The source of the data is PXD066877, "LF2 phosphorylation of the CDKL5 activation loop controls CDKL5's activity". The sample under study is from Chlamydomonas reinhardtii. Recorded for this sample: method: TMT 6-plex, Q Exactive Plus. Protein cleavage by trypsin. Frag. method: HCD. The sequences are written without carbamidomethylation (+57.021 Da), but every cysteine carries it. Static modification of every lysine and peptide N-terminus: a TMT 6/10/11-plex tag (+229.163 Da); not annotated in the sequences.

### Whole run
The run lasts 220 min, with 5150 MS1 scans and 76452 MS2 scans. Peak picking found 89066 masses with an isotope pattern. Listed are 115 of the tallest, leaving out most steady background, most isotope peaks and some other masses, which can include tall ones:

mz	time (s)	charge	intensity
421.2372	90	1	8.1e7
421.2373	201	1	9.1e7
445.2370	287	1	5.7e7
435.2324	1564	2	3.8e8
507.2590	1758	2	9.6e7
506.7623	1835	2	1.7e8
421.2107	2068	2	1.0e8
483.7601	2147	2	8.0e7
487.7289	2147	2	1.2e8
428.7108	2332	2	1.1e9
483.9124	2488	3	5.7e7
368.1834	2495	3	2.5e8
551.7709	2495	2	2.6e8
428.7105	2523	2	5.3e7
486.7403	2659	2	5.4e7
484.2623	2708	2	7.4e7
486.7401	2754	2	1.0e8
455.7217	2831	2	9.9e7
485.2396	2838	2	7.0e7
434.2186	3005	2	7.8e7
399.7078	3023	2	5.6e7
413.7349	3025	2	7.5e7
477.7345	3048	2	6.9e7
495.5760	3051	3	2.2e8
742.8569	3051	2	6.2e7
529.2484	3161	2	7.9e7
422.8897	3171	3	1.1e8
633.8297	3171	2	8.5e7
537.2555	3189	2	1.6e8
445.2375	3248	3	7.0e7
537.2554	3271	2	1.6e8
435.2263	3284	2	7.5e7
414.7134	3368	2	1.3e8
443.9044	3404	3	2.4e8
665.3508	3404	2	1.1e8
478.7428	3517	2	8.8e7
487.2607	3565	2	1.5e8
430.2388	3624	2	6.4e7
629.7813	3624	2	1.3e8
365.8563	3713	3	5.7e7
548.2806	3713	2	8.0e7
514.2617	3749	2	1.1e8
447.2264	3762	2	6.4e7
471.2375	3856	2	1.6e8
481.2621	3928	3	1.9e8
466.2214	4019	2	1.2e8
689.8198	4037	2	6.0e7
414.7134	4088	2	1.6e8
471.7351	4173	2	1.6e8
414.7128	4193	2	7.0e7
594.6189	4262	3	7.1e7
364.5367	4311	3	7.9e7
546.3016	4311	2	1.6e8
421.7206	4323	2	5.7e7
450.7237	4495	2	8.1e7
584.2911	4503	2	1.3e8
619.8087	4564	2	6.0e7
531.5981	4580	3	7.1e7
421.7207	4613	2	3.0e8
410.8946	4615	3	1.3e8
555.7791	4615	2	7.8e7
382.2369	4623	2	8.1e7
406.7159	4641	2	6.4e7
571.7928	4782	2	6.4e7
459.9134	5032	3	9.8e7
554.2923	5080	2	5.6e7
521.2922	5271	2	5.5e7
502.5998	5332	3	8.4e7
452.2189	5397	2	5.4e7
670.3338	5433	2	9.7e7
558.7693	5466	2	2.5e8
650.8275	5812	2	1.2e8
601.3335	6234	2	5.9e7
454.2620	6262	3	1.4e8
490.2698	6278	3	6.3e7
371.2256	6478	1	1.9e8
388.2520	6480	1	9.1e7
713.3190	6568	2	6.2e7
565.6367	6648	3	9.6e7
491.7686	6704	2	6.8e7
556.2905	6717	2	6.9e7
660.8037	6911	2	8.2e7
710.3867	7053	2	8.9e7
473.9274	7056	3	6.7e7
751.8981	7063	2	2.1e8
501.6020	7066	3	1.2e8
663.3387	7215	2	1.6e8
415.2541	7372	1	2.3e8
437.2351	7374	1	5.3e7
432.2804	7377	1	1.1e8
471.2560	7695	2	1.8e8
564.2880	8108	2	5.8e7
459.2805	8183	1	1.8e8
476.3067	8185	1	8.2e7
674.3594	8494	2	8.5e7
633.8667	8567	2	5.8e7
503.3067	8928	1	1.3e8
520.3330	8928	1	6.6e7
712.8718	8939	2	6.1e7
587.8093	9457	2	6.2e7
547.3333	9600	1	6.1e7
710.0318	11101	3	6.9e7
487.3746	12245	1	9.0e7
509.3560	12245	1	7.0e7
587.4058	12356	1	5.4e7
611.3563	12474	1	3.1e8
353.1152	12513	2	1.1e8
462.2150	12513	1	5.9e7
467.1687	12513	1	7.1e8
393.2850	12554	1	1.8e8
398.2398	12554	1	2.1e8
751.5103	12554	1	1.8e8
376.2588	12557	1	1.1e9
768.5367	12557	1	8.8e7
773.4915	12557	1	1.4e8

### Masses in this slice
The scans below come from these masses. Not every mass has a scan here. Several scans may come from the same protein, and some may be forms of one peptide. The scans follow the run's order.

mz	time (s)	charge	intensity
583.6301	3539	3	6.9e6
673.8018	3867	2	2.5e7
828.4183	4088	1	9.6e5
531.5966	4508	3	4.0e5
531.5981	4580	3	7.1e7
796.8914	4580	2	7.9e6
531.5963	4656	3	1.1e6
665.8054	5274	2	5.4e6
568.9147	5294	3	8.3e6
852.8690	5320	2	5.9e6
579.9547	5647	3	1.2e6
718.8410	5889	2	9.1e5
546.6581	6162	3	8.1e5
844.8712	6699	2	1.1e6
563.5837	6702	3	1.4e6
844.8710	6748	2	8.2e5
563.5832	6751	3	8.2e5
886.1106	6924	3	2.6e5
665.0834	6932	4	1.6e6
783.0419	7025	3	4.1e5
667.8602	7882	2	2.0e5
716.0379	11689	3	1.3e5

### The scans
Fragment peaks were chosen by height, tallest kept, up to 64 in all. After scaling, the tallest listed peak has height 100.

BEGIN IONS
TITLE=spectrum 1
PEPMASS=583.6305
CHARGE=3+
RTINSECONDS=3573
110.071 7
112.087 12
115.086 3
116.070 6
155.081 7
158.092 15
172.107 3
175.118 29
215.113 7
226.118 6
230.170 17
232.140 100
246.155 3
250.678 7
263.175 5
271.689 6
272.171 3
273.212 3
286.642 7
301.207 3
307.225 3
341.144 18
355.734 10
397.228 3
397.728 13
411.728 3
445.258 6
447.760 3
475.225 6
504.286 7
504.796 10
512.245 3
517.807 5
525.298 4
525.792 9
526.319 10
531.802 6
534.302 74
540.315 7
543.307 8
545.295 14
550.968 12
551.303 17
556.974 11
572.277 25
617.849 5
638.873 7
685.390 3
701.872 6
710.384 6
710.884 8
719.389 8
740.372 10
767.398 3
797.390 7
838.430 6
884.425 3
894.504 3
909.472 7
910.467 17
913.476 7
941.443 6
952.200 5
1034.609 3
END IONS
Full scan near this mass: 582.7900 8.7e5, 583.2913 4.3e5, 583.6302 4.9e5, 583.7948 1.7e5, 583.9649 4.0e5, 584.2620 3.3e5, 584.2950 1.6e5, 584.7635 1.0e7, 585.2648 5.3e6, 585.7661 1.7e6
Top candidate: RRVS(+79.97)GSGPAPGADGR
How sure: 99%
Protein: Flagellar associated protein (CHLRE_09g387689v5, A0A2K3DDV4)
Identified fragments: [(232.14, "y2"), (175.12, "y1"), (572.28, "y6"), (341.14, "int(PGAD)"), (551.30, "precursor-H3PO4 3+ 13C"), (230.17, "cleaved tag"), (158.09, "y1-NH3"), (112.09, "Imm-R-NH3"), (550.97, "precursor-H3PO4 3+"), (504.80, "b8-H3PO4 2+"), (355.73, "b4-H3PO4 2+"), (740.37, "y8"), (710.88, "b13-H3PO4 2+ 13C"), (286.64, "y6 2+"), (797.39, "y9"), (215.11, "y2-NH3"), (540.32, "b9-H3PO4 2+"), (155.08, "int(GP)"), (475.23, "y5"), (226.12, "int(GPA)"), (710.38, "b13-H3PO4 2+"), (941.44, "y11"), (271.69, "b2 2+"), (263.18, "b2-NH3 2+"), (884.43, "y10")]

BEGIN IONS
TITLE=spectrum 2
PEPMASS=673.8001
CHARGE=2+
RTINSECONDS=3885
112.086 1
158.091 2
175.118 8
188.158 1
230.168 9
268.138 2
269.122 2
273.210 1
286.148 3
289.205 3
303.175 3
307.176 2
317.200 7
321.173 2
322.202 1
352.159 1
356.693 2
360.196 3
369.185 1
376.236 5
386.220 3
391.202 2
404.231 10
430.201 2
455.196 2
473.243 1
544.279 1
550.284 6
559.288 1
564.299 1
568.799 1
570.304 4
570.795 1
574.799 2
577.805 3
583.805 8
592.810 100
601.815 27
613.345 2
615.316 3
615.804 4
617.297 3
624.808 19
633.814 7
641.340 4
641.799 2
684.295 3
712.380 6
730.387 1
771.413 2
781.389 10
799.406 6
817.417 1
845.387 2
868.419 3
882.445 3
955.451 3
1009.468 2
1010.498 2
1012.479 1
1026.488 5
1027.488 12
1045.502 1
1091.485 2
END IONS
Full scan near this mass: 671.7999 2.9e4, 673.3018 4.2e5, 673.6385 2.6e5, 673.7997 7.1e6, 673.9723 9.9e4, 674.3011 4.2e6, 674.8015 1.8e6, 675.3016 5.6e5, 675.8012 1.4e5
Top candidate: SSPS(+79.97)AASM(+15.99)QR
How sure: 80%
Other possibilities: SSPSAAS(+79.97)M(+15.99)QR (confidence 10%); SS(+79.97)PSAASM(+15.99)QR (confidence 10%)
Protein: Flagellar associated protein (CHLRE_09g387689v5, A0A2K3DDV4)
Identified fragments, assuming the first: [(624.81, "precursor-H3PO4 2+"), (404.23, "b2"), (230.17, "cleaved tag"), (175.12, "y1"), (317.20, "b1"), (799.41, "b7-H3PO4"), (712.38, "b6-H3PO4"), (376.24, "a2"), (641.34, "b5-H3PO4"), (570.30, "b4-H3PO4"), (286.15, "y2-NH3"), (289.21, "a1"), (386.22, "b2-H2O"), (303.18, "y2"), (845.39, "y8-H3PO4"), (158.09, "y1-NH3"), (641.80, "precursor-CH4SO 2+"), (112.09, "Imm-R-NH3")]

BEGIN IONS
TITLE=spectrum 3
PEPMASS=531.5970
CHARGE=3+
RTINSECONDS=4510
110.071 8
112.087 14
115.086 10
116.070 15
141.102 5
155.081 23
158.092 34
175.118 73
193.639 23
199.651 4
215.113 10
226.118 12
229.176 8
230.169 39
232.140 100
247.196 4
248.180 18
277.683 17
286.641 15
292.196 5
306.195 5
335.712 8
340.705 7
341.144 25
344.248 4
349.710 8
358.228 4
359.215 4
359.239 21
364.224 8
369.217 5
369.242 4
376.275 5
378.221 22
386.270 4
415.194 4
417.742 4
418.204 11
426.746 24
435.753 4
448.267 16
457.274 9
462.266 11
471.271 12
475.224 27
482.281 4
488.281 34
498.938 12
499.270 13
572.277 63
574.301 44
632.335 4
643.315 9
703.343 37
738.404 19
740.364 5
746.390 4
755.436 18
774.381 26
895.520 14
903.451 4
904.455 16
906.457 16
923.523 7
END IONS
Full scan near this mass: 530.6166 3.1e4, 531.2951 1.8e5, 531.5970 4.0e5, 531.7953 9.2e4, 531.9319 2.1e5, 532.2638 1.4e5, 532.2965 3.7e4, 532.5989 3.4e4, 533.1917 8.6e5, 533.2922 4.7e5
Against scan 1, this peptide measures about 156.10 Da lighter. Shared peaks include scan 1's y1, y2, y5, y6, y6 2+ and y8. Moved by the same mass, divided by the ion's charge: scan 1's b2 2+ to 193.64 (b1 2+ here).
Top candidate: RVS(+79.97)GSGPAPGADGR
How sure: 98%
Protein: Flagellar associated protein (CHLRE_09g387689v5, A0A2K3DDV4)
Identified fragments: [(232.14, "y2"), (175.12, "y1"), (572.28, "y6"), (230.17, "cleaved tag"), (158.09, "y1-NH3"), (475.22, "y5"), (341.14, "int(PGAD)"), (426.75, "b7-H3PO4 2+"), (193.64, "b1 2+"), (155.08, "int(GP)"), (378.22, "b6-H3PO4 2+"), (755.44, "b6-H3PO4"), (277.68, "b3-H3PO4 2+"), (286.64, "y6 2+"), (112.09, "Imm-R-NH3"), (499.27, "precursor-H3PO4 3+ 13C"), (226.12, "int(GPA)"), (498.94, "precursor-H3PO4 3+"), (418.20, "y4"), (462.27, "b8-H3PO4 2+"), (215.11, "y2-NH3"), (643.32, "y7"), (349.71, "b5-H3PO4 2+"), (923.52, "b8-H3PO4"), (306.20, "b4-H3PO4 2+"), (740.36, "y8"), (386.27, "b1"), (632.34, "b12-H3PO4 2+")]

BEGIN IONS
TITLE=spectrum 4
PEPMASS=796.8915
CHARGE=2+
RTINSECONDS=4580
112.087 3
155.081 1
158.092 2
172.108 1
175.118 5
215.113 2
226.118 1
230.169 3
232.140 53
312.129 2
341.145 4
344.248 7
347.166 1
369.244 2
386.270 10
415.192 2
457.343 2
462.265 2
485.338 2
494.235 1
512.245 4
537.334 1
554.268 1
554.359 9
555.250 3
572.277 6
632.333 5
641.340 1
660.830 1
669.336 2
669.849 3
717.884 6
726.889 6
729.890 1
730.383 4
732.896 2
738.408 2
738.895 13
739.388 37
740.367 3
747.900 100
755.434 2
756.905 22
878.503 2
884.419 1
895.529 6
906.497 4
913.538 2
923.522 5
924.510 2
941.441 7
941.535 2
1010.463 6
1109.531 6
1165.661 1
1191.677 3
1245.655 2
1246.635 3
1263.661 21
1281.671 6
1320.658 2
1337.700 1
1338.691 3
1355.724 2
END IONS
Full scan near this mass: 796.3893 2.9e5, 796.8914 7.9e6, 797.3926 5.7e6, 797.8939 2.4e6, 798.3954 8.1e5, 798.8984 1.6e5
The same neutral mass as scan 3, at another charge. Recurring here: that scan's b1, y1, y2, y6 and y8.
Top candidate: RVS(+79.97)GSGPAPGADGR
How sure: 99%
Protein: Flagellar associated protein (CHLRE_09g387689v5, A0A2K3DDV4)
Identified fragments: [(747.90, "precursor-H3PO4 2+"), (232.14, "y2"), (1263.66, "b12-H3PO4"), (386.27, "b1"), (554.36, "b3-H3PO4"), (941.44, "y11"), (1010.46, "y12-H3PO4"), (572.28, "y6"), (1109.53, "y13-H3PO4"), (175.12, "y1"), (632.33, "b12-H3PO4 2+"), (923.52, "b8-H3PO4"), (341.15, "int(PGAD)"), (555.25, "y6-NH3"), (740.37, "y8"), (230.17, "cleaved tag"), (112.09, "Imm-R-NH3"), (158.09, "y1-NH3"), (215.11, "y2-NH3"), (457.34, "a2"), (485.34, "b2"), (462.27, "b8-H3PO4 2+"), (755.43, "b6-H3PO4"), (226.12, "int(GPA)"), (347.17, "y3"), (554.27, "y6-H2O"), (155.08, "int(GP)"), (884.42, "y10")]

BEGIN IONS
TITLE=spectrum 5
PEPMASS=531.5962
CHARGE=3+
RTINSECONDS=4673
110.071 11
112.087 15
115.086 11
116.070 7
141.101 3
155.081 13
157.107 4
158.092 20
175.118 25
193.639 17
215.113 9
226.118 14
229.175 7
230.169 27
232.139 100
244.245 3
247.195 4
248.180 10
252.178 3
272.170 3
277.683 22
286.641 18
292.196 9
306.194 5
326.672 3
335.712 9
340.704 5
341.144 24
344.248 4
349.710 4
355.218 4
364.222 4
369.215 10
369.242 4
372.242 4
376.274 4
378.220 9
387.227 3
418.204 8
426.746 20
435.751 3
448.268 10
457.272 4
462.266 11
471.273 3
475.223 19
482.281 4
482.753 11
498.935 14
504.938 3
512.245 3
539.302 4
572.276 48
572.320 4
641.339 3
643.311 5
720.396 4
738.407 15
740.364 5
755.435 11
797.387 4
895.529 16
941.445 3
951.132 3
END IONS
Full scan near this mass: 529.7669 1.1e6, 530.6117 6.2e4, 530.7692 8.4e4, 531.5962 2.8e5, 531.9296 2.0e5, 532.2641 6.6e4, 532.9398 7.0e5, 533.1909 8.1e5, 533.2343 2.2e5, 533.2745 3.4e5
The same neutral mass as scan 4, in a different charge state, but 2 min later. The peaks in common include that scan's y1, y2, y6, y8 and y11.
Top candidate: RVS(+79.97)GSGPAPGADGR
How sure: 99%
Protein: Flagellar associated protein (CHLRE_09g387689v5, A0A2K3DDV4)
Identified fragments: [(232.14, "y2"), (572.28, "y6"), (230.17, "cleaved tag"), (175.12, "y1"), (341.14, "int(PGAD)"), (277.68, "b3-H3PO4 2+"), (426.75, "b7-H3PO4 2+"), (158.09, "y1-NH3"), (475.22, "y5"), (286.64, "y6 2+"), (193.64, "b1 2+"), (112.09, "Imm-R-NH3"), (498.94, "precursor-H3PO4 3+"), (226.12, "int(GPA)"), (155.08, "int(GP)"), (755.44, "b6-H3PO4"), (462.27, "b8-H3PO4 2+"), (215.11, "y2-NH3"), (378.22, "b6-H3PO4 2+"), (418.20, "y4"), (643.31, "y7"), (306.19, "b4-H3PO4 2+"), (740.36, "y8"), (539.30, "b10-H3PO4 2+"), (797.39, "y9"), (349.71, "b5-H3PO4 2+"), (157.11, "y1-H2O"), (326.67, "b3 2+"), (941.45, "y11")]

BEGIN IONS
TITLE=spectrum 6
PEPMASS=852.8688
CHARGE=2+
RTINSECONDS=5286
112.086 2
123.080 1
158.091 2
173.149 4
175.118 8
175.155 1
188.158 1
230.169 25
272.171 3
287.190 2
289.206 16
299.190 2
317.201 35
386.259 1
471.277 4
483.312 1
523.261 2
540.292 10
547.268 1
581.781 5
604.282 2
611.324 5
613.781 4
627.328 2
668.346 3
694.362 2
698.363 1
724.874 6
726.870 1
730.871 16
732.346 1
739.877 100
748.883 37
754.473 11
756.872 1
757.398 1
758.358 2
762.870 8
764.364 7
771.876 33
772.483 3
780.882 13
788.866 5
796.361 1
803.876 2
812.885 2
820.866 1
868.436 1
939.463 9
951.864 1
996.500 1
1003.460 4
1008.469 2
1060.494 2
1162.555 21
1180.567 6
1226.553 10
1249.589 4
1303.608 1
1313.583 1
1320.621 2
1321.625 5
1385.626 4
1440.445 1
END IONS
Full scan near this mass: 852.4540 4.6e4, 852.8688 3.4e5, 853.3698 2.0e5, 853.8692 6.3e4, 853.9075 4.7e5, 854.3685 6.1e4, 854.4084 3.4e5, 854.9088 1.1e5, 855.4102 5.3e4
Top candidate: SPGS(+79.97)SASM(+15.99)AGPAGM(+15.99)R
How sure: 65%
Other possibilities: SPGSS(+79.97)ASM(+15.99)AGPAGM(+15.99)R (confidence 25%); SPGSSAS(+79.97)M(+15.99)AGPAGM(+15.99)R (confidence 10%)
Protein: Flagellar associated protein (CHLRE_09g387689v5, A0A2K3DDV4)
Identified fragments, assuming the first: [(317.20, "b1"), (230.17, "cleaved tag"), (289.21, "a1"), (540.29, "b4-H3PO4"), (175.12, "y1"), (611.32, "y7-CH4SO"), (1003.46, "b9-H3PO4"), (471.28, "b3"), (627.33, "b5-H3PO4"), (604.28, "y6"), (803.88, "precursor-H3PO4 2+"), (1060.49, "b10-H3PO4"), (112.09, "Imm-R-NH3"), (758.36, "y8-CH4SO"), (158.09, "y1-NH3"), (698.36, "b6-H3PO4"), (386.26, "a2"), (820.87, "precursor-CH4SO 2+"), (547.27, "y5")]

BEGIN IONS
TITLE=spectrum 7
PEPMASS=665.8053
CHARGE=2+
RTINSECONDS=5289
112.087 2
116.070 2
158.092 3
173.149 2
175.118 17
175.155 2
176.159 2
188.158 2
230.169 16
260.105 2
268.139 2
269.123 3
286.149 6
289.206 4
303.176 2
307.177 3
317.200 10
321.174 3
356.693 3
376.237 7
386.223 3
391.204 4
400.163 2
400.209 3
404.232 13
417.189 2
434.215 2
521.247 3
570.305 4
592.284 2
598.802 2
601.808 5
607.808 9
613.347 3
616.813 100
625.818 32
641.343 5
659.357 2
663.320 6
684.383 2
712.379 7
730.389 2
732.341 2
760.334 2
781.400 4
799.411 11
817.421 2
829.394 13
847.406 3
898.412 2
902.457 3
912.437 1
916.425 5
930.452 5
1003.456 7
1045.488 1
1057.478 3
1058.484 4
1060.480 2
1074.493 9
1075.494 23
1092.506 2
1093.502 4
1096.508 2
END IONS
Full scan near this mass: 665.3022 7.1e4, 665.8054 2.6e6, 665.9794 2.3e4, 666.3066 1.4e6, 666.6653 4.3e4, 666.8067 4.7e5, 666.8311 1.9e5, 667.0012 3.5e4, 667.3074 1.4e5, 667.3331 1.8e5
Top candidate: SSPS(+79.97)AASMQR
How sure: 95%
Protein: Flagellar associated protein (CHLRE_09g387689v5, A0A2K3DDV4)
Identified fragments: [(616.81, "precursor-H3PO4 2+"), (175.12, "y1"), (230.17, "cleaved tag"), (829.39, "y8-H3PO4"), (404.23, "b2"), (799.41, "b7-H3PO4"), (317.20, "b1"), (712.38, "b6-H3PO4"), (376.24, "a2"), (286.15, "y2-NH3"), (663.32, "y6"), (641.34, "b5-H3PO4"), (916.43, "y9-H3PO4"), (930.45, "b8-H3PO4"), (570.31, "b4-H3PO4"), (289.21, "a1"), (158.09, "y1-NH3"), (521.25, "y4"), (386.22, "b2-H2O"), (303.18, "y2"), (592.28, "y5"), (260.11, "int(MQ)"), (112.09, "Imm-R-NH3"), (434.22, "y3"), (417.19, "y3-NH3"), (732.34, "y7-H3PO4")]

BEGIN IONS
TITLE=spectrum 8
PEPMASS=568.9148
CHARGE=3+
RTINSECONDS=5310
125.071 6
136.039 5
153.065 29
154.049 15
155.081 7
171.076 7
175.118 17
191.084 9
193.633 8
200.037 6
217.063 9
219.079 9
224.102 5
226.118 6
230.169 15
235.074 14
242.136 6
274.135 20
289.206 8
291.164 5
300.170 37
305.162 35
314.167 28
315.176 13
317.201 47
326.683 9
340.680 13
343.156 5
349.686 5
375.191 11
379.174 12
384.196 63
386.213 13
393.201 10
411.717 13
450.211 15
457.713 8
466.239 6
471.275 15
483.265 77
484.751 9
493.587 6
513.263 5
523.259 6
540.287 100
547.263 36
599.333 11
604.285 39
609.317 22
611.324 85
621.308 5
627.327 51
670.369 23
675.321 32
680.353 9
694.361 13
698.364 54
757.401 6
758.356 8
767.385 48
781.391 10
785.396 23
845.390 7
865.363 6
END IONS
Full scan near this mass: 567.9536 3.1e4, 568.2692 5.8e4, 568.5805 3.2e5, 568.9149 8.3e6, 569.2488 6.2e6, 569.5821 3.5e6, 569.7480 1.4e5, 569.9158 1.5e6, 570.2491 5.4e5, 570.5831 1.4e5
Top candidate: SPGS(+79.97)SASM(+15.99)AGPAGM(+15.99)R
How sure: 75%
Other possibilities: SPGSS(+79.97)ASM(+15.99)AGPAGM(+15.99)R (confidence 25%)
Protein: Flagellar associated protein (CHLRE_09g387689v5, A0A2K3DDV4)
Identified fragments, assuming the first: [(540.29, "y6-CH4SO"), (611.32, "y7-CH4SO"), (483.27, "y5-CH4SO"), (698.36, "b6-H3PO4"), (627.33, "b5-H3PO4"), (317.20, "b1"), (604.29, "y6"), (547.26, "y5"), (675.32, "y7"), (153.07, "y2-NH3 2+"), (785.40, "b7-H3PO4"), (274.14, "y5 2+"), (175.12, "y1"), (450.21, "y4"), (230.17, "cleaved tag"), (471.28, "b3"), (235.07, "int(SM(+15.99))"), (315.18, "y3-CH4SO"), (386.21, "y4-CH4SO"), (379.17, "y3"), (217.06, "int(SM(+15.99)-H2O)"), (191.08, "int(M(+15.99)A-CO)"), (219.08, "int(M(+15.99)A)"), (758.36, "y8-CH4SO"), (289.21, "a1"), (155.08, "int(PG)"), (845.39, "y9-CH4SO"), (226.12, "int(AGP)"), (865.36, "b7-H2O"), (242.14, "y5-CH4SO 2+")]

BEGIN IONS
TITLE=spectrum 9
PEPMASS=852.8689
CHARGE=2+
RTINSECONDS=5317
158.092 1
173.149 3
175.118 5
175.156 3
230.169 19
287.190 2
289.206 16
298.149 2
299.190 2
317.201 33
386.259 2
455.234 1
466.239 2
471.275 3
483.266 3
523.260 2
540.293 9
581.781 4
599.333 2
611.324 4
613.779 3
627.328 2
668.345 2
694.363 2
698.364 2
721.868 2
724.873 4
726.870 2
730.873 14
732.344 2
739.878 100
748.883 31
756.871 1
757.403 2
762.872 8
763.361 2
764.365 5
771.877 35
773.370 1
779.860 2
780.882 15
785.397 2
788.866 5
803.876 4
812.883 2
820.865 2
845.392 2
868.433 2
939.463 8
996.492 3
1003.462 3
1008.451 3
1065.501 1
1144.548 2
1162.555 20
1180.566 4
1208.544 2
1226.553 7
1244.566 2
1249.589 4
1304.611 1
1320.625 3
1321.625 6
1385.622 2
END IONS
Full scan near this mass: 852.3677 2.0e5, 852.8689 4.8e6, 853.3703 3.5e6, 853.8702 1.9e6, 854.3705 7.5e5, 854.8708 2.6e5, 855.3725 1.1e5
Top candidate: SPGS(+79.97)SASM(+15.99)AGPAGM(+15.99)R
How sure: 65%
Other possibilities: SPGSS(+79.97)ASM(+15.99)AGPAGM(+15.99)R (confidence 20%); SPGSSAS(+79.97)M(+15.99)AGPAGM(+15.99)R (confidence 10%)
Protein: Flagellar associated protein (CHLRE_09g387689v5, A0A2K3DDV4)
Identified fragments, assuming the first: [(317.20, "b1"), (230.17, "cleaved tag"), (289.21, "a1"), (540.29, "b4-H3PO4"), (175.12, "y1"), (611.32, "y7-CH4SO"), (803.88, "precursor-H3PO4 2+"), (1003.46, "b9-H3PO4"), (483.27, "y5-CH4SO"), (471.28, "b3"), (820.87, "precursor-CH4SO 2+"), (698.36, "b6-H3PO4"), (627.33, "b5-H3PO4"), (785.40, "b7-H3PO4"), (845.39, "y9-CH4SO"), (386.26, "a2"), (158.09, "y1-NH3")]

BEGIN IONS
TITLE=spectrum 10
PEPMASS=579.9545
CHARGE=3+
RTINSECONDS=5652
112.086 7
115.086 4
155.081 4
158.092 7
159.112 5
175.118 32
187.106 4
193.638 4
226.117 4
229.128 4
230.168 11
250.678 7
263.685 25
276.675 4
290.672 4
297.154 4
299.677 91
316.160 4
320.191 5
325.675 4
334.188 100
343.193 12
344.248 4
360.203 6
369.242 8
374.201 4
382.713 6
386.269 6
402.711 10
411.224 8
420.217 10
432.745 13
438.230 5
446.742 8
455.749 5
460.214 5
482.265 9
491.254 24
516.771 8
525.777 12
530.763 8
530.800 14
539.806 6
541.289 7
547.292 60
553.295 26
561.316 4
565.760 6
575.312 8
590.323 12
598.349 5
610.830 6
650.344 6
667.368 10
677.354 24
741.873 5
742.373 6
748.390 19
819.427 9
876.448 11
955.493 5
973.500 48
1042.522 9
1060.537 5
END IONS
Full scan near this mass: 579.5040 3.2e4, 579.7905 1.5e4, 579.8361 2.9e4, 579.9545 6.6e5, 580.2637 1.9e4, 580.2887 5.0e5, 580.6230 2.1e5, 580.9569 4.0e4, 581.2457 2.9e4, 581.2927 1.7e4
Top candidate: RPDS(+79.97)PGAASVASSAR
How sure: 99%
Protein: Flagellar associated protein (CHLRE_09g387689v5, A0A2K3DDV4)
Identified fragments: [(334.19, "b4-H3PO4 2+"), (299.68, "b3 2+"), (547.29, "precursor-H3PO4 3+"), (973.50, "y11"), (175.12, "y1"), (491.25, "y5"), (677.35, "y7"), (748.39, "y8"), (525.78, "b9-H3PO4 2+"), (590.32, "y6"), (230.17, "cleaved tag"), (876.45, "y10"), (667.37, "b4-H3PO4"), (420.22, "y4"), (819.43, "y9"), (482.27, "b8-H3PO4 2+"), (1042.52, "y12-H3PO4"), (411.22, "b6-H3PO4 2+"), (575.31, "b10-H3PO4 2+"), (446.74, "b7-H3PO4 2+"), (158.09, "y1-NH3"), (112.09, "Imm-R-NH3"), (565.76, "b9-H2O 2+"), (382.71, "b5-H3PO4 2+"), (610.83, "b11-H3PO4 2+"), (386.27, "b1"), (159.11, "int(SV-CO)"), (460.21, "b6 2+"), (598.35, "b3"), (955.49, "y11-H2O"), (187.11, "int(SV)"), (155.08, "int(PG)"), (229.13, "y2-NH3"), (226.12, "int(PGA)"), (297.15, "int(PGAA)"), (316.16, "y3-NH3"), (290.67, "b3-H2O 2+"), (193.64, "b1 2+")]

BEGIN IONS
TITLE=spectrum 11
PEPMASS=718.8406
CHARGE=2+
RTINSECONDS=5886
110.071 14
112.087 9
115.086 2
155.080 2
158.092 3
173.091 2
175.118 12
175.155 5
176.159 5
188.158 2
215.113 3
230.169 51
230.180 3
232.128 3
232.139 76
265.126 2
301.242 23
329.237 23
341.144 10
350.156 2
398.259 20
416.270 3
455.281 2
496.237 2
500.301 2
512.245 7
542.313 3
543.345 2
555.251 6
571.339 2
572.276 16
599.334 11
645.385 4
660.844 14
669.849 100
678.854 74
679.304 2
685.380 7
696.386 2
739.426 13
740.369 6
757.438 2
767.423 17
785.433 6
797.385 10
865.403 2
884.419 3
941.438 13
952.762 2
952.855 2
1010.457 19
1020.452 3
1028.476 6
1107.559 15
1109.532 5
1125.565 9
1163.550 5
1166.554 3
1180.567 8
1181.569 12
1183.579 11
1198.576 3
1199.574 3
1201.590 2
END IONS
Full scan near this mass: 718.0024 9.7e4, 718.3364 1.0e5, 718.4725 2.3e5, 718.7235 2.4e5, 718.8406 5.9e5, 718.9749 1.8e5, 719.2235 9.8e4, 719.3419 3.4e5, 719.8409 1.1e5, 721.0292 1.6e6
Relative to scan 5, the neutral mass is about 156.10 Da lighter. The peaks in common include scan 5's y1, y2, y6, y8, y9 and y11.
Top candidate: VS(+79.97)GSGPAPGADGR
How sure: 99%
Protein: Flagellar associated protein (CHLRE_09g387689v5, A0A2K3DDV4)
Identified fragments: [(669.85, "precursor-H3PO4 2+"), (232.14, "y2"), (230.17, "cleaved tag"), (329.24, "b1"), (301.24, "a1"), (398.26, "b2-H3PO4"), (1010.46, "y12-H3PO4"), (767.42, "b7-H3PO4"), (572.28, "y6"), (1107.56, "b11-H3PO4"), (941.44, "y11"), (175.12, "y1"), (599.33, "b5-H3PO4"), (797.39, "y9"), (341.14, "int(PGAD)"), (112.09, "Imm-R-NH3"), (555.25, "y6-NH3"), (740.37, "y8"), (542.31, "b4-H3PO4"), (158.09, "y1-NH3"), (884.42, "y10"), (215.11, "y2-NH3"), (155.08, "int(GP)"), (865.40, "b7"), (679.30, "b5-H2O"), (696.39, "b6-H3PO4"), (455.28, "b3-H3PO4"), (496.24, "b2")]

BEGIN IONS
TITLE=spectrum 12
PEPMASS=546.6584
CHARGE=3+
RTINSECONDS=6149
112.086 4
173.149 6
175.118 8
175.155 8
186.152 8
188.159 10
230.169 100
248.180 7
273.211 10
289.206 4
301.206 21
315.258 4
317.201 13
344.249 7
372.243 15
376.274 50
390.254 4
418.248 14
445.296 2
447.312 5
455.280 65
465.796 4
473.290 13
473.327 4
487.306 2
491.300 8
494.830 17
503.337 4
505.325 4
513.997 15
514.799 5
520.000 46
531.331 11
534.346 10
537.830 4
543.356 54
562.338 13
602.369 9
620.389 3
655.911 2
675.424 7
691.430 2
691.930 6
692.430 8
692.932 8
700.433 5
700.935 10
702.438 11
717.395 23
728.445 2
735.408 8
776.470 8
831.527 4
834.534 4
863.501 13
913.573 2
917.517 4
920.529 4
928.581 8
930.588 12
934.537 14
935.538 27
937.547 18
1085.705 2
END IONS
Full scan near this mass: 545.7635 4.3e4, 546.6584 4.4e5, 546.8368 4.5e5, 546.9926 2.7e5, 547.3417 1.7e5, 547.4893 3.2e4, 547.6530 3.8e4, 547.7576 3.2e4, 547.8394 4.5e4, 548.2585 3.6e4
Top candidate: AAT(+79.97)PPKSAK
How sure: 99%
Protein: Flagellar associated protein (CHLRE_09g387689v5, A0A2K3DDV4)
Identified fragments: [(230.17, "cleaved tag"), (455.28, "b3-H3PO4"), (543.36, "y6 2+"), (376.27, "y1"), (301.21, "b1"), (494.83, "y5 2+"), (372.24, "b2"), (514.00, "precursor-H3PO4 3+"), (534.35, "y3"), (273.21, "a1"), (344.25, "a2"), (447.31, "y2"), (620.39, "y8-H3PO4 2+"), (1085.71, "y6")]

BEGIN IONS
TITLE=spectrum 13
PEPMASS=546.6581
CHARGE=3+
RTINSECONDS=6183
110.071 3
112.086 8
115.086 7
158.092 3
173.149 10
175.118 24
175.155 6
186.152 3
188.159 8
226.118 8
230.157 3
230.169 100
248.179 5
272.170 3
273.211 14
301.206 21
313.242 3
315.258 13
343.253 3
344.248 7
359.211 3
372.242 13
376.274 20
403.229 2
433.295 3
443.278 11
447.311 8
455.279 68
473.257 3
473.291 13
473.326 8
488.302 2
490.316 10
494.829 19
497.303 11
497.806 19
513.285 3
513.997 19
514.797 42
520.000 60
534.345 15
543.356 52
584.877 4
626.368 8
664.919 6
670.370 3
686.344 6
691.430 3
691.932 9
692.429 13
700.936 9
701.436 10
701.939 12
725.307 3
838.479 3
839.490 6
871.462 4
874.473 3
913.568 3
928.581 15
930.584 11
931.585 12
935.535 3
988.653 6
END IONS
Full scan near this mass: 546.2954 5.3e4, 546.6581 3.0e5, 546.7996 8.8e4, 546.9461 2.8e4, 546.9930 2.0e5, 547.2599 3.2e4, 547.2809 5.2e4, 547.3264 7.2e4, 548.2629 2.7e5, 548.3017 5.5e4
Same precursor as scan 12. The peaks in common include scan 12's b1, b2, y1, y2, y3, y5 2+ and y6 2+.
Top candidate: AAT(+79.97)PPKSAK
How sure: 99%
Protein: Flagellar associated protein (CHLRE_09g387689v5, A0A2K3DDV4)
Identified fragments: [(230.17, "cleaved tag"), (455.28, "b3-H3PO4"), (543.36, "y6 2+"), (301.21, "b1"), (376.27, "y1"), (514.00, "precursor-H3PO4 3+"), (494.83, "y5 2+"), (534.35, "y3"), (273.21, "a1"), (372.24, "b2"), (447.31, "y2"), (344.25, "a2"), (988.65, "y5"), (584.88, "y7-H3PO4 2+")]

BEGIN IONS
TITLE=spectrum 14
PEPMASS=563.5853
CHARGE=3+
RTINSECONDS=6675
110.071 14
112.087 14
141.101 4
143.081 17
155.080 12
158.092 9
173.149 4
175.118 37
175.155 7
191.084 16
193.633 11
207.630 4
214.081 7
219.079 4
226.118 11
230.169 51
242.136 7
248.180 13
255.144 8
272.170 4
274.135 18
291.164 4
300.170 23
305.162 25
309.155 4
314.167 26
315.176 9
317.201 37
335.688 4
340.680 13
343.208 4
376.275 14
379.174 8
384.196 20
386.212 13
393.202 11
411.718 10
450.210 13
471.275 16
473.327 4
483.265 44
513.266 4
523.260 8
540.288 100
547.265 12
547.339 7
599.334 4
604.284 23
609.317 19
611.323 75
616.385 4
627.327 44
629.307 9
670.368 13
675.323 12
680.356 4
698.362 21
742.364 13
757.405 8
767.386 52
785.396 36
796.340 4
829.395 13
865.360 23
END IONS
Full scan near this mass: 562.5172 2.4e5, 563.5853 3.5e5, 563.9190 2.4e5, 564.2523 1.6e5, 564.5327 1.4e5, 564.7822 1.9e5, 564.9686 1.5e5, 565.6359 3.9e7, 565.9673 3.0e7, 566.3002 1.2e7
Top candidate: SPGS(+79.97)SASMAGPAGM(+15.99)R
How sure: 85%
Other possibilities: SPGSS(+79.97)ASMAGPAGM(+15.99)R (confidence 15%)
Protein: Flagellar associated protein (CHLRE_09g387689v5, A0A2K3DDV4)
Identified fragments, assuming the first: [(540.29, "y6-CH4SO"), (611.32, "y7-CH4SO"), (230.17, "cleaved tag"), (483.27, "y5-CH4SO"), (627.33, "b5-H3PO4"), (317.20, "b1"), (175.12, "y1"), (785.40, "b7-H3PO4"), (604.28, "y6"), (865.36, "b7-H2O"), (698.36, "b6-H3PO4"), (274.14, "y5 2+"), (471.28, "b3"), (112.09, "Imm-R-NH3"), (450.21, "y4"), (386.21, "y4-CH4SO"), (829.40, "y9-CH4SO"), (742.36, "y8-CH4SO"), (675.32, "y7"), (547.27, "y5"), (226.12, "int(AGP)"), (315.18, "y3-CH4SO"), (158.09, "y1-NH3"), (379.17, "y3"), (242.14, "y5-CH4SO 2+"), (796.34, "b6")]

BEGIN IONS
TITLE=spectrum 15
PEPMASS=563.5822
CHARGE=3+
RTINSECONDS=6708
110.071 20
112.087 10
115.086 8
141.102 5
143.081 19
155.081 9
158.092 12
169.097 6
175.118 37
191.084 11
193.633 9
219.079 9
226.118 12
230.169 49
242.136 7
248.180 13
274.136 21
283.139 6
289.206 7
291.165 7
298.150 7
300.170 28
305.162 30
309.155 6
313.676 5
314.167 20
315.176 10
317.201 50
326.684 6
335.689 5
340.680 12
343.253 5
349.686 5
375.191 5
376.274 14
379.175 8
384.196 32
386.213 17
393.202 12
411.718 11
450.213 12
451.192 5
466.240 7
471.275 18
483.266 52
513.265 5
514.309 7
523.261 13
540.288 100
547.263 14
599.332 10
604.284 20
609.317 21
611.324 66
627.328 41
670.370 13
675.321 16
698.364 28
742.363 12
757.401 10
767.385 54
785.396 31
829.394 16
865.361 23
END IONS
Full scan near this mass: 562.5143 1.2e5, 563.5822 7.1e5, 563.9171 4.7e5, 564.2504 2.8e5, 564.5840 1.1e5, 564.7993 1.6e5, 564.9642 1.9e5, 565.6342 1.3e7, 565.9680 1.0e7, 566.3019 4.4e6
Same precursor as scan 14. Recurring here: scan 14's b3, y1, y3, y4, y5, y5 2+, y6 and y7.
Top candidate: SPGS(+79.97)SASMAGPAGM(+15.99)R
How sure: 75%
Other possibilities: SPGSS(+79.97)ASMAGPAGM(+15.99)R (confidence 25%)
Protein: Flagellar associated protein (CHLRE_09g387689v5, A0A2K3DDV4)
Identified fragments, assuming the first: [(540.29, "y6-CH4SO"), (611.32, "y7-CH4SO"), (483.27, "y5-CH4SO"), (317.20, "b1"), (230.17, "cleaved tag"), (627.33, "b5-H3PO4"), (175.12, "y1"), (785.40, "b7-H3PO4"), (698.36, "b6-H3PO4"), (865.36, "b7-H2O"), (274.14, "y5 2+"), (604.28, "y6"), (471.28, "b3"), (386.21, "y4-CH4SO"), (675.32, "y7"), (829.39, "y9-CH4SO"), (547.26, "y5"), (450.21, "y4"), (226.12, "int(AGP)"), (742.36, "y8-CH4SO"), (158.09, "y1-NH3"), (315.18, "y3-CH4SO"), (112.09, "Imm-R-NH3"), (379.18, "y3"), (242.14, "y5-CH4SO 2+"), (289.21, "a1"), (283.14, "int(GPAG)")]

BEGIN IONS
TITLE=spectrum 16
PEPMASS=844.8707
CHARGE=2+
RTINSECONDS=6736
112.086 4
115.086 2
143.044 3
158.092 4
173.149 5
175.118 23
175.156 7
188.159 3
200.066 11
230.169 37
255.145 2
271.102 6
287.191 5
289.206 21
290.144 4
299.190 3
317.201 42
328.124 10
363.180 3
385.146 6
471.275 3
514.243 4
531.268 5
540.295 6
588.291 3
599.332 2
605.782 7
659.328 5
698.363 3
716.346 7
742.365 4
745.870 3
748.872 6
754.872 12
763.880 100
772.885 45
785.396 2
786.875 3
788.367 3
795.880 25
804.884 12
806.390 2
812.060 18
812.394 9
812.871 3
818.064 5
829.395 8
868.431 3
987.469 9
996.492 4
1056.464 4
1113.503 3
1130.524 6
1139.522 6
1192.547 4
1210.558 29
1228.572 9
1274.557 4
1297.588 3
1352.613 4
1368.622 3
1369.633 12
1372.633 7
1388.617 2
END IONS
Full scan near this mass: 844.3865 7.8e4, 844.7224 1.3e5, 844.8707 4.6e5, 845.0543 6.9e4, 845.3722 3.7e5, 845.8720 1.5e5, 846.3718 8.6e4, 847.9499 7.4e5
Same neutral mass as scan 14, in a different charge state. A modification may sit on another residue here, which would move the fragments between the two sites. Shared peaks include that scan's b1, b3 and y1.
Top candidate: SPGS(+79.97)SASM(+15.99)AGPAGMR
How sure: 60%
Other possibilities: SPGSS(+79.97)ASM(+15.99)AGPAGMR (confidence 30%); SPGSSAS(+79.97)M(+15.99)AGPAGMR (confidence 10%)
Protein: Flagellar associated protein (CHLRE_09g387689v5, A0A2K3DDV4)
Identified fragments, assuming the first: [(317.20, "b1"), (230.17, "cleaved tag"), (795.88, "precursor-H3PO4 2+"), (175.12, "y1"), (289.21, "a1"), (1228.57, "b12-H3PO4"), (987.47, "y11-CH4SO"), (829.40, "y9-CH4SO"), (540.30, "b4-H3PO4"), (531.27, "y5"), (659.33, "y7"), (112.09, "Imm-R-NH3"), (1274.56, "y14-H3PO4"), (158.09, "y1-NH3"), (742.37, "y8-CH4SO"), (514.24, "y5-NH3"), (812.87, "precursor-CH4SO 2+"), (588.29, "y6"), (471.28, "b3"), (363.18, "y3"), (698.36, "b6-H3PO4"), (785.40, "b7-H3PO4")]

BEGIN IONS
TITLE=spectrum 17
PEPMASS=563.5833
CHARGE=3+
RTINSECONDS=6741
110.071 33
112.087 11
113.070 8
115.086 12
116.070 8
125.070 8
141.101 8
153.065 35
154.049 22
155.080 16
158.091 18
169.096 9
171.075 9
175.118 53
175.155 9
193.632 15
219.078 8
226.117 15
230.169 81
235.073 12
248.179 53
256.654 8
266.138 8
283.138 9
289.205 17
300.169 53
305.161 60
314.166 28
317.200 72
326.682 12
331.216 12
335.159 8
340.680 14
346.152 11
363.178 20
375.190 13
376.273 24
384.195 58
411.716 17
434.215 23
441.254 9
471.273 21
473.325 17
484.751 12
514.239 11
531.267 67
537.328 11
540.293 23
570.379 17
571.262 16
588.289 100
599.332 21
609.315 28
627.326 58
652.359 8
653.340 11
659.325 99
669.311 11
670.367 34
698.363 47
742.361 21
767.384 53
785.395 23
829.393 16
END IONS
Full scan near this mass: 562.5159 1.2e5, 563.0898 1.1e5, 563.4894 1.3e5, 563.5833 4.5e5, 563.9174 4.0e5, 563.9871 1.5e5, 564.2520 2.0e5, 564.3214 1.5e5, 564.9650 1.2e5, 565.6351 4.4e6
Same precursor as scan 14. A modification may sit on another residue here, which would move the fragments between the two sites. Recurring here: that scan's b1, b3 and y1.
Top candidate: SPGS(+79.97)SASM(+15.99)AGPAGMR
How sure: 70%
Other possibilities: SPGSS(+79.97)ASM(+15.99)AGPAGMR (confidence 30%)
Protein: Flagellar associated protein (CHLRE_09g387689v5, A0A2K3DDV4)
Identified fragments, assuming the first: [(588.29, "y6"), (659.33, "y7"), (230.17, "cleaved tag"), (317.20, "b1"), (531.27, "y5"), (627.33, "b5-H3PO4"), (175.12, "y1"), (698.36, "b6-H3PO4"), (540.29, "b4-H3PO4"), (785.40, "b7-H3PO4"), (434.22, "y4"), (471.27, "b3"), (742.36, "y8-CH4SO"), (363.18, "y3"), (158.09, "y1-NH3"), (289.21, "a1"), (829.39, "y9-CH4SO"), (155.08, "int(PG)"), (571.26, "y6-NH3"), (226.12, "int(AGP)"), (235.07, "int(SM(+15.99))"), (346.15, "y3-NH3"), (112.09, "Imm-R-NH3"), (514.24, "y5-NH3"), (283.14, "int(GPAG)"), (169.10, "int(PA)"), (266.14, "y5 2+"), (219.08, "int(M(+15.99)A)"), (141.10, "int(PA-CO)")]

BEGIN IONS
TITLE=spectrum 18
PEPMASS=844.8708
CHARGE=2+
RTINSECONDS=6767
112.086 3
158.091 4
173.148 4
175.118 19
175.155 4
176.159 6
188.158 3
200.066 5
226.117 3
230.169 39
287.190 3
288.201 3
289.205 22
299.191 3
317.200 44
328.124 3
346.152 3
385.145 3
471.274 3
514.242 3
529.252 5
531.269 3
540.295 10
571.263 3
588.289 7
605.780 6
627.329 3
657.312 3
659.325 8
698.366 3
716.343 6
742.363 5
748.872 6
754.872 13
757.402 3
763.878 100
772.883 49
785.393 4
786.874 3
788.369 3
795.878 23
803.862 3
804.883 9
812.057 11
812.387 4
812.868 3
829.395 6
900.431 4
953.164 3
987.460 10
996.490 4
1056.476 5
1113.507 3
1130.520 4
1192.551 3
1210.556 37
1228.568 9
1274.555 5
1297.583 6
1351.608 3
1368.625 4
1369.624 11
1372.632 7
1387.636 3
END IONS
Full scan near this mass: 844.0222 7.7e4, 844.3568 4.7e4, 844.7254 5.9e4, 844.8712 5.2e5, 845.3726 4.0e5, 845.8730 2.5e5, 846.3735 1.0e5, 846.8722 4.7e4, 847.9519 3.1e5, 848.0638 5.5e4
Same neutral mass as scan 14, in a different charge state, but 2 min later. A modification may sit on another residue here, which would move the fragments between the two sites. Recurring here: that scan's b1, b3 and y1.
Top candidate: SPGS(+79.97)SASM(+15.99)AGPAGMR
How sure: 60%
Other possibilities: SPGSS(+79.97)ASM(+15.99)AGPAGMR (confidence 30%); SPGSSAS(+79.97)M(+15.99)AGPAGMR (confidence 10%)
Protein: Flagellar associated protein (CHLRE_09g387689v5, A0A2K3DDV4)
Identified fragments, assuming the first: [(317.20, "b1"), (230.17, "cleaved tag"), (795.88, "precursor-H3PO4 2+"), (289.21, "a1"), (175.12, "y1"), (540.30, "b4-H3PO4"), (987.46, "y11-CH4SO"), (1228.57, "b12-H3PO4"), (659.33, "y7"), (588.29, "y6"), (829.40, "y9-CH4SO"), (742.36, "y8-CH4SO"), (1274.56, "y14-H3PO4"), (785.39, "b7-H3PO4"), (158.09, "y1-NH3"), (900.43, "y10-CH4SO"), (531.27, "y5"), (346.15, "y3-NH3"), (471.27, "b3"), (571.26, "y6-NH3"), (112.09, "Imm-R-NH3"), (514.24, "y5-NH3"), (226.12, "int(AGP)"), (812.87, "precursor-CH4SO 2+"), (698.37, "b6-H3PO4"), (627.33, "b5-H3PO4")]

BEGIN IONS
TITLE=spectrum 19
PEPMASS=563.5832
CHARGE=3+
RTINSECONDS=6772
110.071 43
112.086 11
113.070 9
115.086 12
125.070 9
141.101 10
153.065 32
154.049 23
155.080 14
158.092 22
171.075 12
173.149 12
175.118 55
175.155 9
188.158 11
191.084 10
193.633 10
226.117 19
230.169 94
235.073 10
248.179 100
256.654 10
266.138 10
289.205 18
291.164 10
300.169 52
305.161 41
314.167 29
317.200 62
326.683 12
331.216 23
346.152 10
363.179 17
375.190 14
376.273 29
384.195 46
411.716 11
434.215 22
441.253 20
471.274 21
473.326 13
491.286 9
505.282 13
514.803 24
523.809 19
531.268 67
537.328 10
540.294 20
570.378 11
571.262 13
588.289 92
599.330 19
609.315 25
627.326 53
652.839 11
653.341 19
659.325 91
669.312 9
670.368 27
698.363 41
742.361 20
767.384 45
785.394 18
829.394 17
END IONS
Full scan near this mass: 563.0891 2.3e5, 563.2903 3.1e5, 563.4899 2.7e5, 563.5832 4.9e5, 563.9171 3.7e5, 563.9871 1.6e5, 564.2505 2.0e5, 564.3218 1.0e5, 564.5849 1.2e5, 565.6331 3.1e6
The same precursor as scan 14, but 2 min later. A modification may sit on another residue here, which would move the fragments between the two sites. The peaks in common include that scan's b1, b3 and y1.
Top candidate: SPGS(+79.97)SASM(+15.99)AGPAGMR
How sure: 70%
Other possibilities: SPGSS(+79.97)ASM(+15.99)AGPAGMR (confidence 30%)
Protein: Flagellar associated protein (CHLRE_09g387689v5, A0A2K3DDV4)
Identified fragments, assuming the first: [(230.17, "cleaved tag"), (588.29, "y6"), (659.33, "y7"), (531.27, "y5"), (317.20, "b1"), (175.12, "y1"), (627.33, "b5-H3PO4"), (698.36, "b6-H3PO4"), (158.09, "y1-NH3"), (434.22, "y4"), (471.27, "b3"), (540.29, "b4-H3PO4"), (742.36, "y8-CH4SO"), (226.12, "int(AGP)"), (785.39, "b7-H3PO4"), (289.21, "a1"), (363.18, "y3"), (829.39, "y9-CH4SO"), (571.26, "y6-NH3"), (112.09, "Imm-R-NH3"), (346.15, "y3-NH3"), (266.14, "y5 2+")]

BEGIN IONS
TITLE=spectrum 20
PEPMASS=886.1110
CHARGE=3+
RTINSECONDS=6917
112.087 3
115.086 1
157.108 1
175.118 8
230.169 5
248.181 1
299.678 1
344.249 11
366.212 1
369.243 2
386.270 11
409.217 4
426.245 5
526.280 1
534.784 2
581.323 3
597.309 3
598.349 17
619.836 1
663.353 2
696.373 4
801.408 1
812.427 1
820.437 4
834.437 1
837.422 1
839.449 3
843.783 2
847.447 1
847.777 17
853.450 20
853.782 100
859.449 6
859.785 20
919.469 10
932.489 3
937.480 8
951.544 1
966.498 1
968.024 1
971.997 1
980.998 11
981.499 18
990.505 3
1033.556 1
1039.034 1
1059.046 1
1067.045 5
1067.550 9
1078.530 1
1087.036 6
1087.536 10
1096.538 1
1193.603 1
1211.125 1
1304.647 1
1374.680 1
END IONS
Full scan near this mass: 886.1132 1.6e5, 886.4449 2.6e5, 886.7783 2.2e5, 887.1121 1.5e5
Against scan 10, the neutral mass is about 918.47 Da heavier. The peaks in common include that scan's b1, b3, b3 2+ and y1.
Top candidate: RPDSPGAASVASSARPGS(+79.97)VGGGPPGR
How sure: 90%
Other possibilities: RPDSPGAASVASS(+79.97)ARPGSVGGGPPGR (confidence 10%)
Protein: Flagellar associated protein (CHLRE_09g387689v5, A0A2K3DDV4)
Identified fragments, assuming the first: [(853.45, "precursor-H3PO4 3+"), (981.50, "y23-H3PO4 2+ 13C"), (598.35, "b3"), (981.00, "y23-H3PO4 2+"), (386.27, "b1"), (1087.54, "b21 2+"), (919.47, "y11-H3PO4"), (1067.55, "b22-H3PO4 2+ 13C"), (175.12, "y1"), (937.48, "y22-H3PO4 2+"), (1087.04, "y25-H3PO4 2+"), (1067.05, "b22-H3PO4 2+"), (230.17, "cleaved tag"), (426.25, "y4"), (696.37, "y8"), (820.44, "b15 2+"), (409.22, "y4-NH3"), (597.31, "y7"), (581.32, "b3-NH3"), (839.45, "b6"), (112.09, "Imm-R-NH3"), (534.78, "b9 2+"), (663.35, "b12 2+"), (1078.53, "b21-H2O 2+"), (619.84, "b11 2+"), (299.68, "b3 2+"), (157.11, "y1-H2O")]

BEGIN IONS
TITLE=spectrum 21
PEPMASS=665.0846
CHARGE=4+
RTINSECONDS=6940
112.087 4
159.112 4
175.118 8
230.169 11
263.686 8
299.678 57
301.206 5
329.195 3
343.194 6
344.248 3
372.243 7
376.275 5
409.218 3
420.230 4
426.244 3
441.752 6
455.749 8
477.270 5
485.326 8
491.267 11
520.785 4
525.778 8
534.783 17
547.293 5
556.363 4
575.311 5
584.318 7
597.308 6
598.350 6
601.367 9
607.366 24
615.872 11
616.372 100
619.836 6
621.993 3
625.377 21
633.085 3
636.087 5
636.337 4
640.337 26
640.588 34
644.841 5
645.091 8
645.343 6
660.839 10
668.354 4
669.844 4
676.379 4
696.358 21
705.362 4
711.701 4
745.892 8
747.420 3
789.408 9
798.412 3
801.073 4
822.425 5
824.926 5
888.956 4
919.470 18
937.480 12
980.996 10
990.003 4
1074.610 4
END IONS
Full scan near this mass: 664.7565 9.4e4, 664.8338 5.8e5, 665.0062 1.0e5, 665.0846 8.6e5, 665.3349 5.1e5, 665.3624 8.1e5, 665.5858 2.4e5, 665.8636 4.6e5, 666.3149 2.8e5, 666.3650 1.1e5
Top candidate: RPDSPGAASVASSARPGS(+79.97)VGGGPPGR selected as M+1
How sure: 40%
Other possibilities: RPDSPGAASVASS(+79.97)ARPGSVGGGPPGR selected as M+1 (confidence 30%); RPDSPGAASVAS(+79.97)SARPGSVGGGPPGR selected as M+1 (confidence 25%)
Protein: Flagellar associated protein (CHLRE_09g387689v5, A0A2K3DDV4)
Identified fragments, assuming the first: [(299.68, "b3 2+"), (640.59, "precursor-H3PO4 4+ 13C"), (640.34, "precursor-H3PO4 4+"), (696.36, "y16-H3PO4 2+"), (919.47, "y11-H3PO4"), (534.78, "b9 2+"), (937.48, "y22-H3PO4 2+"), (230.17, "cleaved tag"), (491.27, "b8 2+"), (981.00, "y23-H3PO4 2+"), (660.84, "y15-H3PO4 2+"), (789.41, "y18-H3PO4 2+"), (455.75, "b7 2+"), (175.12, "y1"), (745.89, "y17-H3PO4 2+"), (525.78, "b9-H2O 2+"), (584.32, "b10 2+"), (598.35, "b3"), (597.31, "y7"), (619.84, "b11 2+"), (343.19, "b4 2+"), (575.31, "b10-H2O 2+"), (822.43, "b6-NH3"), (824.93, "y19-H3PO4 2+"), (547.29, "b15 3+"), (420.23, "b6 2+"), (888.96, "b17-NH3 2+"), (668.35, "b4-NH3"), (112.09, "Imm-R-NH3"), (329.20, "y3"), (409.22, "y4-NH3"), (426.24, "y4")]

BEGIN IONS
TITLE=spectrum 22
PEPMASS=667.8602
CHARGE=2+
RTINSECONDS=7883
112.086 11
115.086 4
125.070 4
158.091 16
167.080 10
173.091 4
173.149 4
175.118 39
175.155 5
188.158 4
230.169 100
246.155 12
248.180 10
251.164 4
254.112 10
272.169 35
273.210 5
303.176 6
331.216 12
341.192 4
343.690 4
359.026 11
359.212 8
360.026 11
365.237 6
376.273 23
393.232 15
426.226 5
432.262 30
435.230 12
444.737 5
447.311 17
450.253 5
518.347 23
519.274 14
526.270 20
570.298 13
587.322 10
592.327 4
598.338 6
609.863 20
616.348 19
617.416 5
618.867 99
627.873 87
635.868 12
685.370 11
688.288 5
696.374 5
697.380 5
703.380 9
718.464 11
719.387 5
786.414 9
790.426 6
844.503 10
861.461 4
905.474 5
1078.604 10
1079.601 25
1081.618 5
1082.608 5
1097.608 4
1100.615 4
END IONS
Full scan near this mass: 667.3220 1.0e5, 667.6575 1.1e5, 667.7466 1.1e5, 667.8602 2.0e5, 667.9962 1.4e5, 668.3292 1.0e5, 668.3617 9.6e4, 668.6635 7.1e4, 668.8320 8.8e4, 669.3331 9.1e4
Top candidate: YGS(+79.97)TVAAK
How sure: 98%
Protein: Flagellar associated protein (CHLRE_09g387689v5, A0A2K3DDV4)
Identified fragments: [(230.17, "cleaved tag"), (618.87, "precursor-H3PO4 2+"), (518.35, "y3"), (376.27, "y1"), (447.31, "y2"), (393.23, "b1"), (519.27, "b3-H3PO4"), (718.46, "y5"), (844.50, "y7-H3PO4"), (790.43, "b6-H3PO4"), (365.24, "a1"), (450.25, "b2"), (617.42, "y4"), (719.39, "b5-H3PO4"), (861.46, "b7-H3PO4")]

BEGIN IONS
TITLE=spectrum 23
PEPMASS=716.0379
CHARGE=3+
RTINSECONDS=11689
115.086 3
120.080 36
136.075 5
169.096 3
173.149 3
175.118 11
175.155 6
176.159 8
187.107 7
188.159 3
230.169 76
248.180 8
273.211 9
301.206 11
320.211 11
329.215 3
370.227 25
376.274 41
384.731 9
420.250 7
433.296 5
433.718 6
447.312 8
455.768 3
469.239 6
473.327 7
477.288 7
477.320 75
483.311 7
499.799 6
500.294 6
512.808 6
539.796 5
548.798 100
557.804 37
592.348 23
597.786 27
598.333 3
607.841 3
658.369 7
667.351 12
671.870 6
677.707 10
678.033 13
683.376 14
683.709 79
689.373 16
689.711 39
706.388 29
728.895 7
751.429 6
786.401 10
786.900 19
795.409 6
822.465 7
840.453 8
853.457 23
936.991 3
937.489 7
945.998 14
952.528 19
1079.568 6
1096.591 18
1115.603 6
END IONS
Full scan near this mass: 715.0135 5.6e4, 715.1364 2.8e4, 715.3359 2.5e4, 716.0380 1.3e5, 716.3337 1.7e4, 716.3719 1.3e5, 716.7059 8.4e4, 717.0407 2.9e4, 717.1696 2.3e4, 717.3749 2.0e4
Top candidate: AS(+79.97)LREAAADVFNDTK
How sure: 99%
Protein: Flagellar associated protein (CHLRE_09g387689v5, A0A2K3DDV4)
Identified fragments: [(548.80, "b9-H3PO4 2+"), (230.17, "cleaved tag"), (477.32, "y2"), (376.27, "y1"), (120.08, "Imm-F"), (706.39, "y4"), (597.79, "b9 2+"), (370.23, "b2-H3PO4"), (853.46, "y5"), (592.35, "y3"), (952.53, "y6"), (1096.59, "b9-H3PO4"), (683.38, "precursor-H3PO4 3+"), (320.21, "b4-H3PO4 2+"), (301.21, "b1"), (786.40, "b13-H3PO4 2+"), (384.73, "b5-H3PO4 2+"), (273.21, "a1"), (420.25, "b6-H3PO4 2+"), (483.31, "b3-H3PO4"), (671.87, "b11-H3PO4 2+"), (469.24, "b6 2+"), (433.72, "b5 2+"), (455.77, "b7-H3PO4 2+"), (598.33, "b10-H3PO4 2+")]

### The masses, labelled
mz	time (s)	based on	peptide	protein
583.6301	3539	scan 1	RRVS(+79.97)GSGPAPGADGR	Flagellar associated protein (A0A2K3DDV4)
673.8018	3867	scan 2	SSPS(+79.97)AASM(+15.99)QR (site uncertain)	Flagellar associated protein (A0A2K3DDV4)
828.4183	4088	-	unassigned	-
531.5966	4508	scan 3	RVS(+79.97)GSGPAPGADGR	Flagellar associated protein (A0A2K3DDV4)
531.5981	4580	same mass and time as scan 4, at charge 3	RVS(+79.97)GSGPAPGADGR	Flagellar associated protein (A0A2K3DDV4)
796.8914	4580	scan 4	RVS(+79.97)GSGPAPGADGR	Flagellar associated protein (A0A2K3DDV4)
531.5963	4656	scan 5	RVS(+79.97)GSGPAPGADGR	Flagellar associated protein (A0A2K3DDV4)
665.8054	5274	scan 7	SSPS(+79.97)AASMQR	Flagellar associated protein (A0A2K3DDV4)
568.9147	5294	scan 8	SPGS(+79.97)SASM(+15.99)AGPAGM(+15.99)R (site uncertain)	Flagellar associated protein (A0A2K3DDV4)
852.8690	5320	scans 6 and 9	SPGS(+79.97)SASM(+15.99)AGPAGM(+15.99)R (site uncertain)	Flagellar associated protein (A0A2K3DDV4)
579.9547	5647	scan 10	RPDS(+79.97)PGAASVASSAR	Flagellar associated protein (A0A2K3DDV4)
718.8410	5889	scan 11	VS(+79.97)GSGPAPGADGR	Flagellar associated protein (A0A2K3DDV4)
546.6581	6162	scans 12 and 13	AAT(+79.97)PPKSAK	Flagellar associated protein (A0A2K3DDV4)
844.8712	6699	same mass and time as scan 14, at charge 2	SPGS(+79.97)SASMAGPAGM(+15.99)R (site uncertain)	Flagellar associated protein (A0A2K3DDV4)
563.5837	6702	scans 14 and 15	SPGS(+79.97)SASMAGPAGM(+15.99)R (site uncertain)	Flagellar associated protein (A0A2K3DDV4)
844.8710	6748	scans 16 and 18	SPGS(+79.97)SASM(+15.99)AGPAGMR (site uncertain)	Flagellar associated protein (A0A2K3DDV4)
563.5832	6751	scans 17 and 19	SPGS(+79.97)SASM(+15.99)AGPAGMR (site uncertain)	Flagellar associated protein (A0A2K3DDV4)
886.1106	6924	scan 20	RPDSPGAASVASSARPGS(+79.97)VGGGPPGR (site uncertain)	Flagellar associated protein (A0A2K3DDV4)
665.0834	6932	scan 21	RPDSPGAASVASSARPGS(+79.97)VGGGPPGR selected as M+1 (site uncertain)	Flagellar associated protein (A0A2K3DDV4)
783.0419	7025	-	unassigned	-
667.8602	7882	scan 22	YGS(+79.97)TVAAK	Flagellar associated protein (A0A2K3DDV4)
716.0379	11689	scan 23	AS(+79.97)LREAAADVFNDTK	Flagellar associated protein (A0A2K3DDV4)

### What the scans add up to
- Scans 1, 2, 3, 4, 5, 6, 7, 8, 9, 10, 11, 12, 13, 14, 15, 16, 17, 18, 19, 20, 21, 22 and 23: 10 peptides of Flagellar associated protein (CHLRE_09g387689v5, A0A2K3DDV4). These scans cover residues 11-25, 46-53, 651-659 and 1007-1072 of its 1638 residues.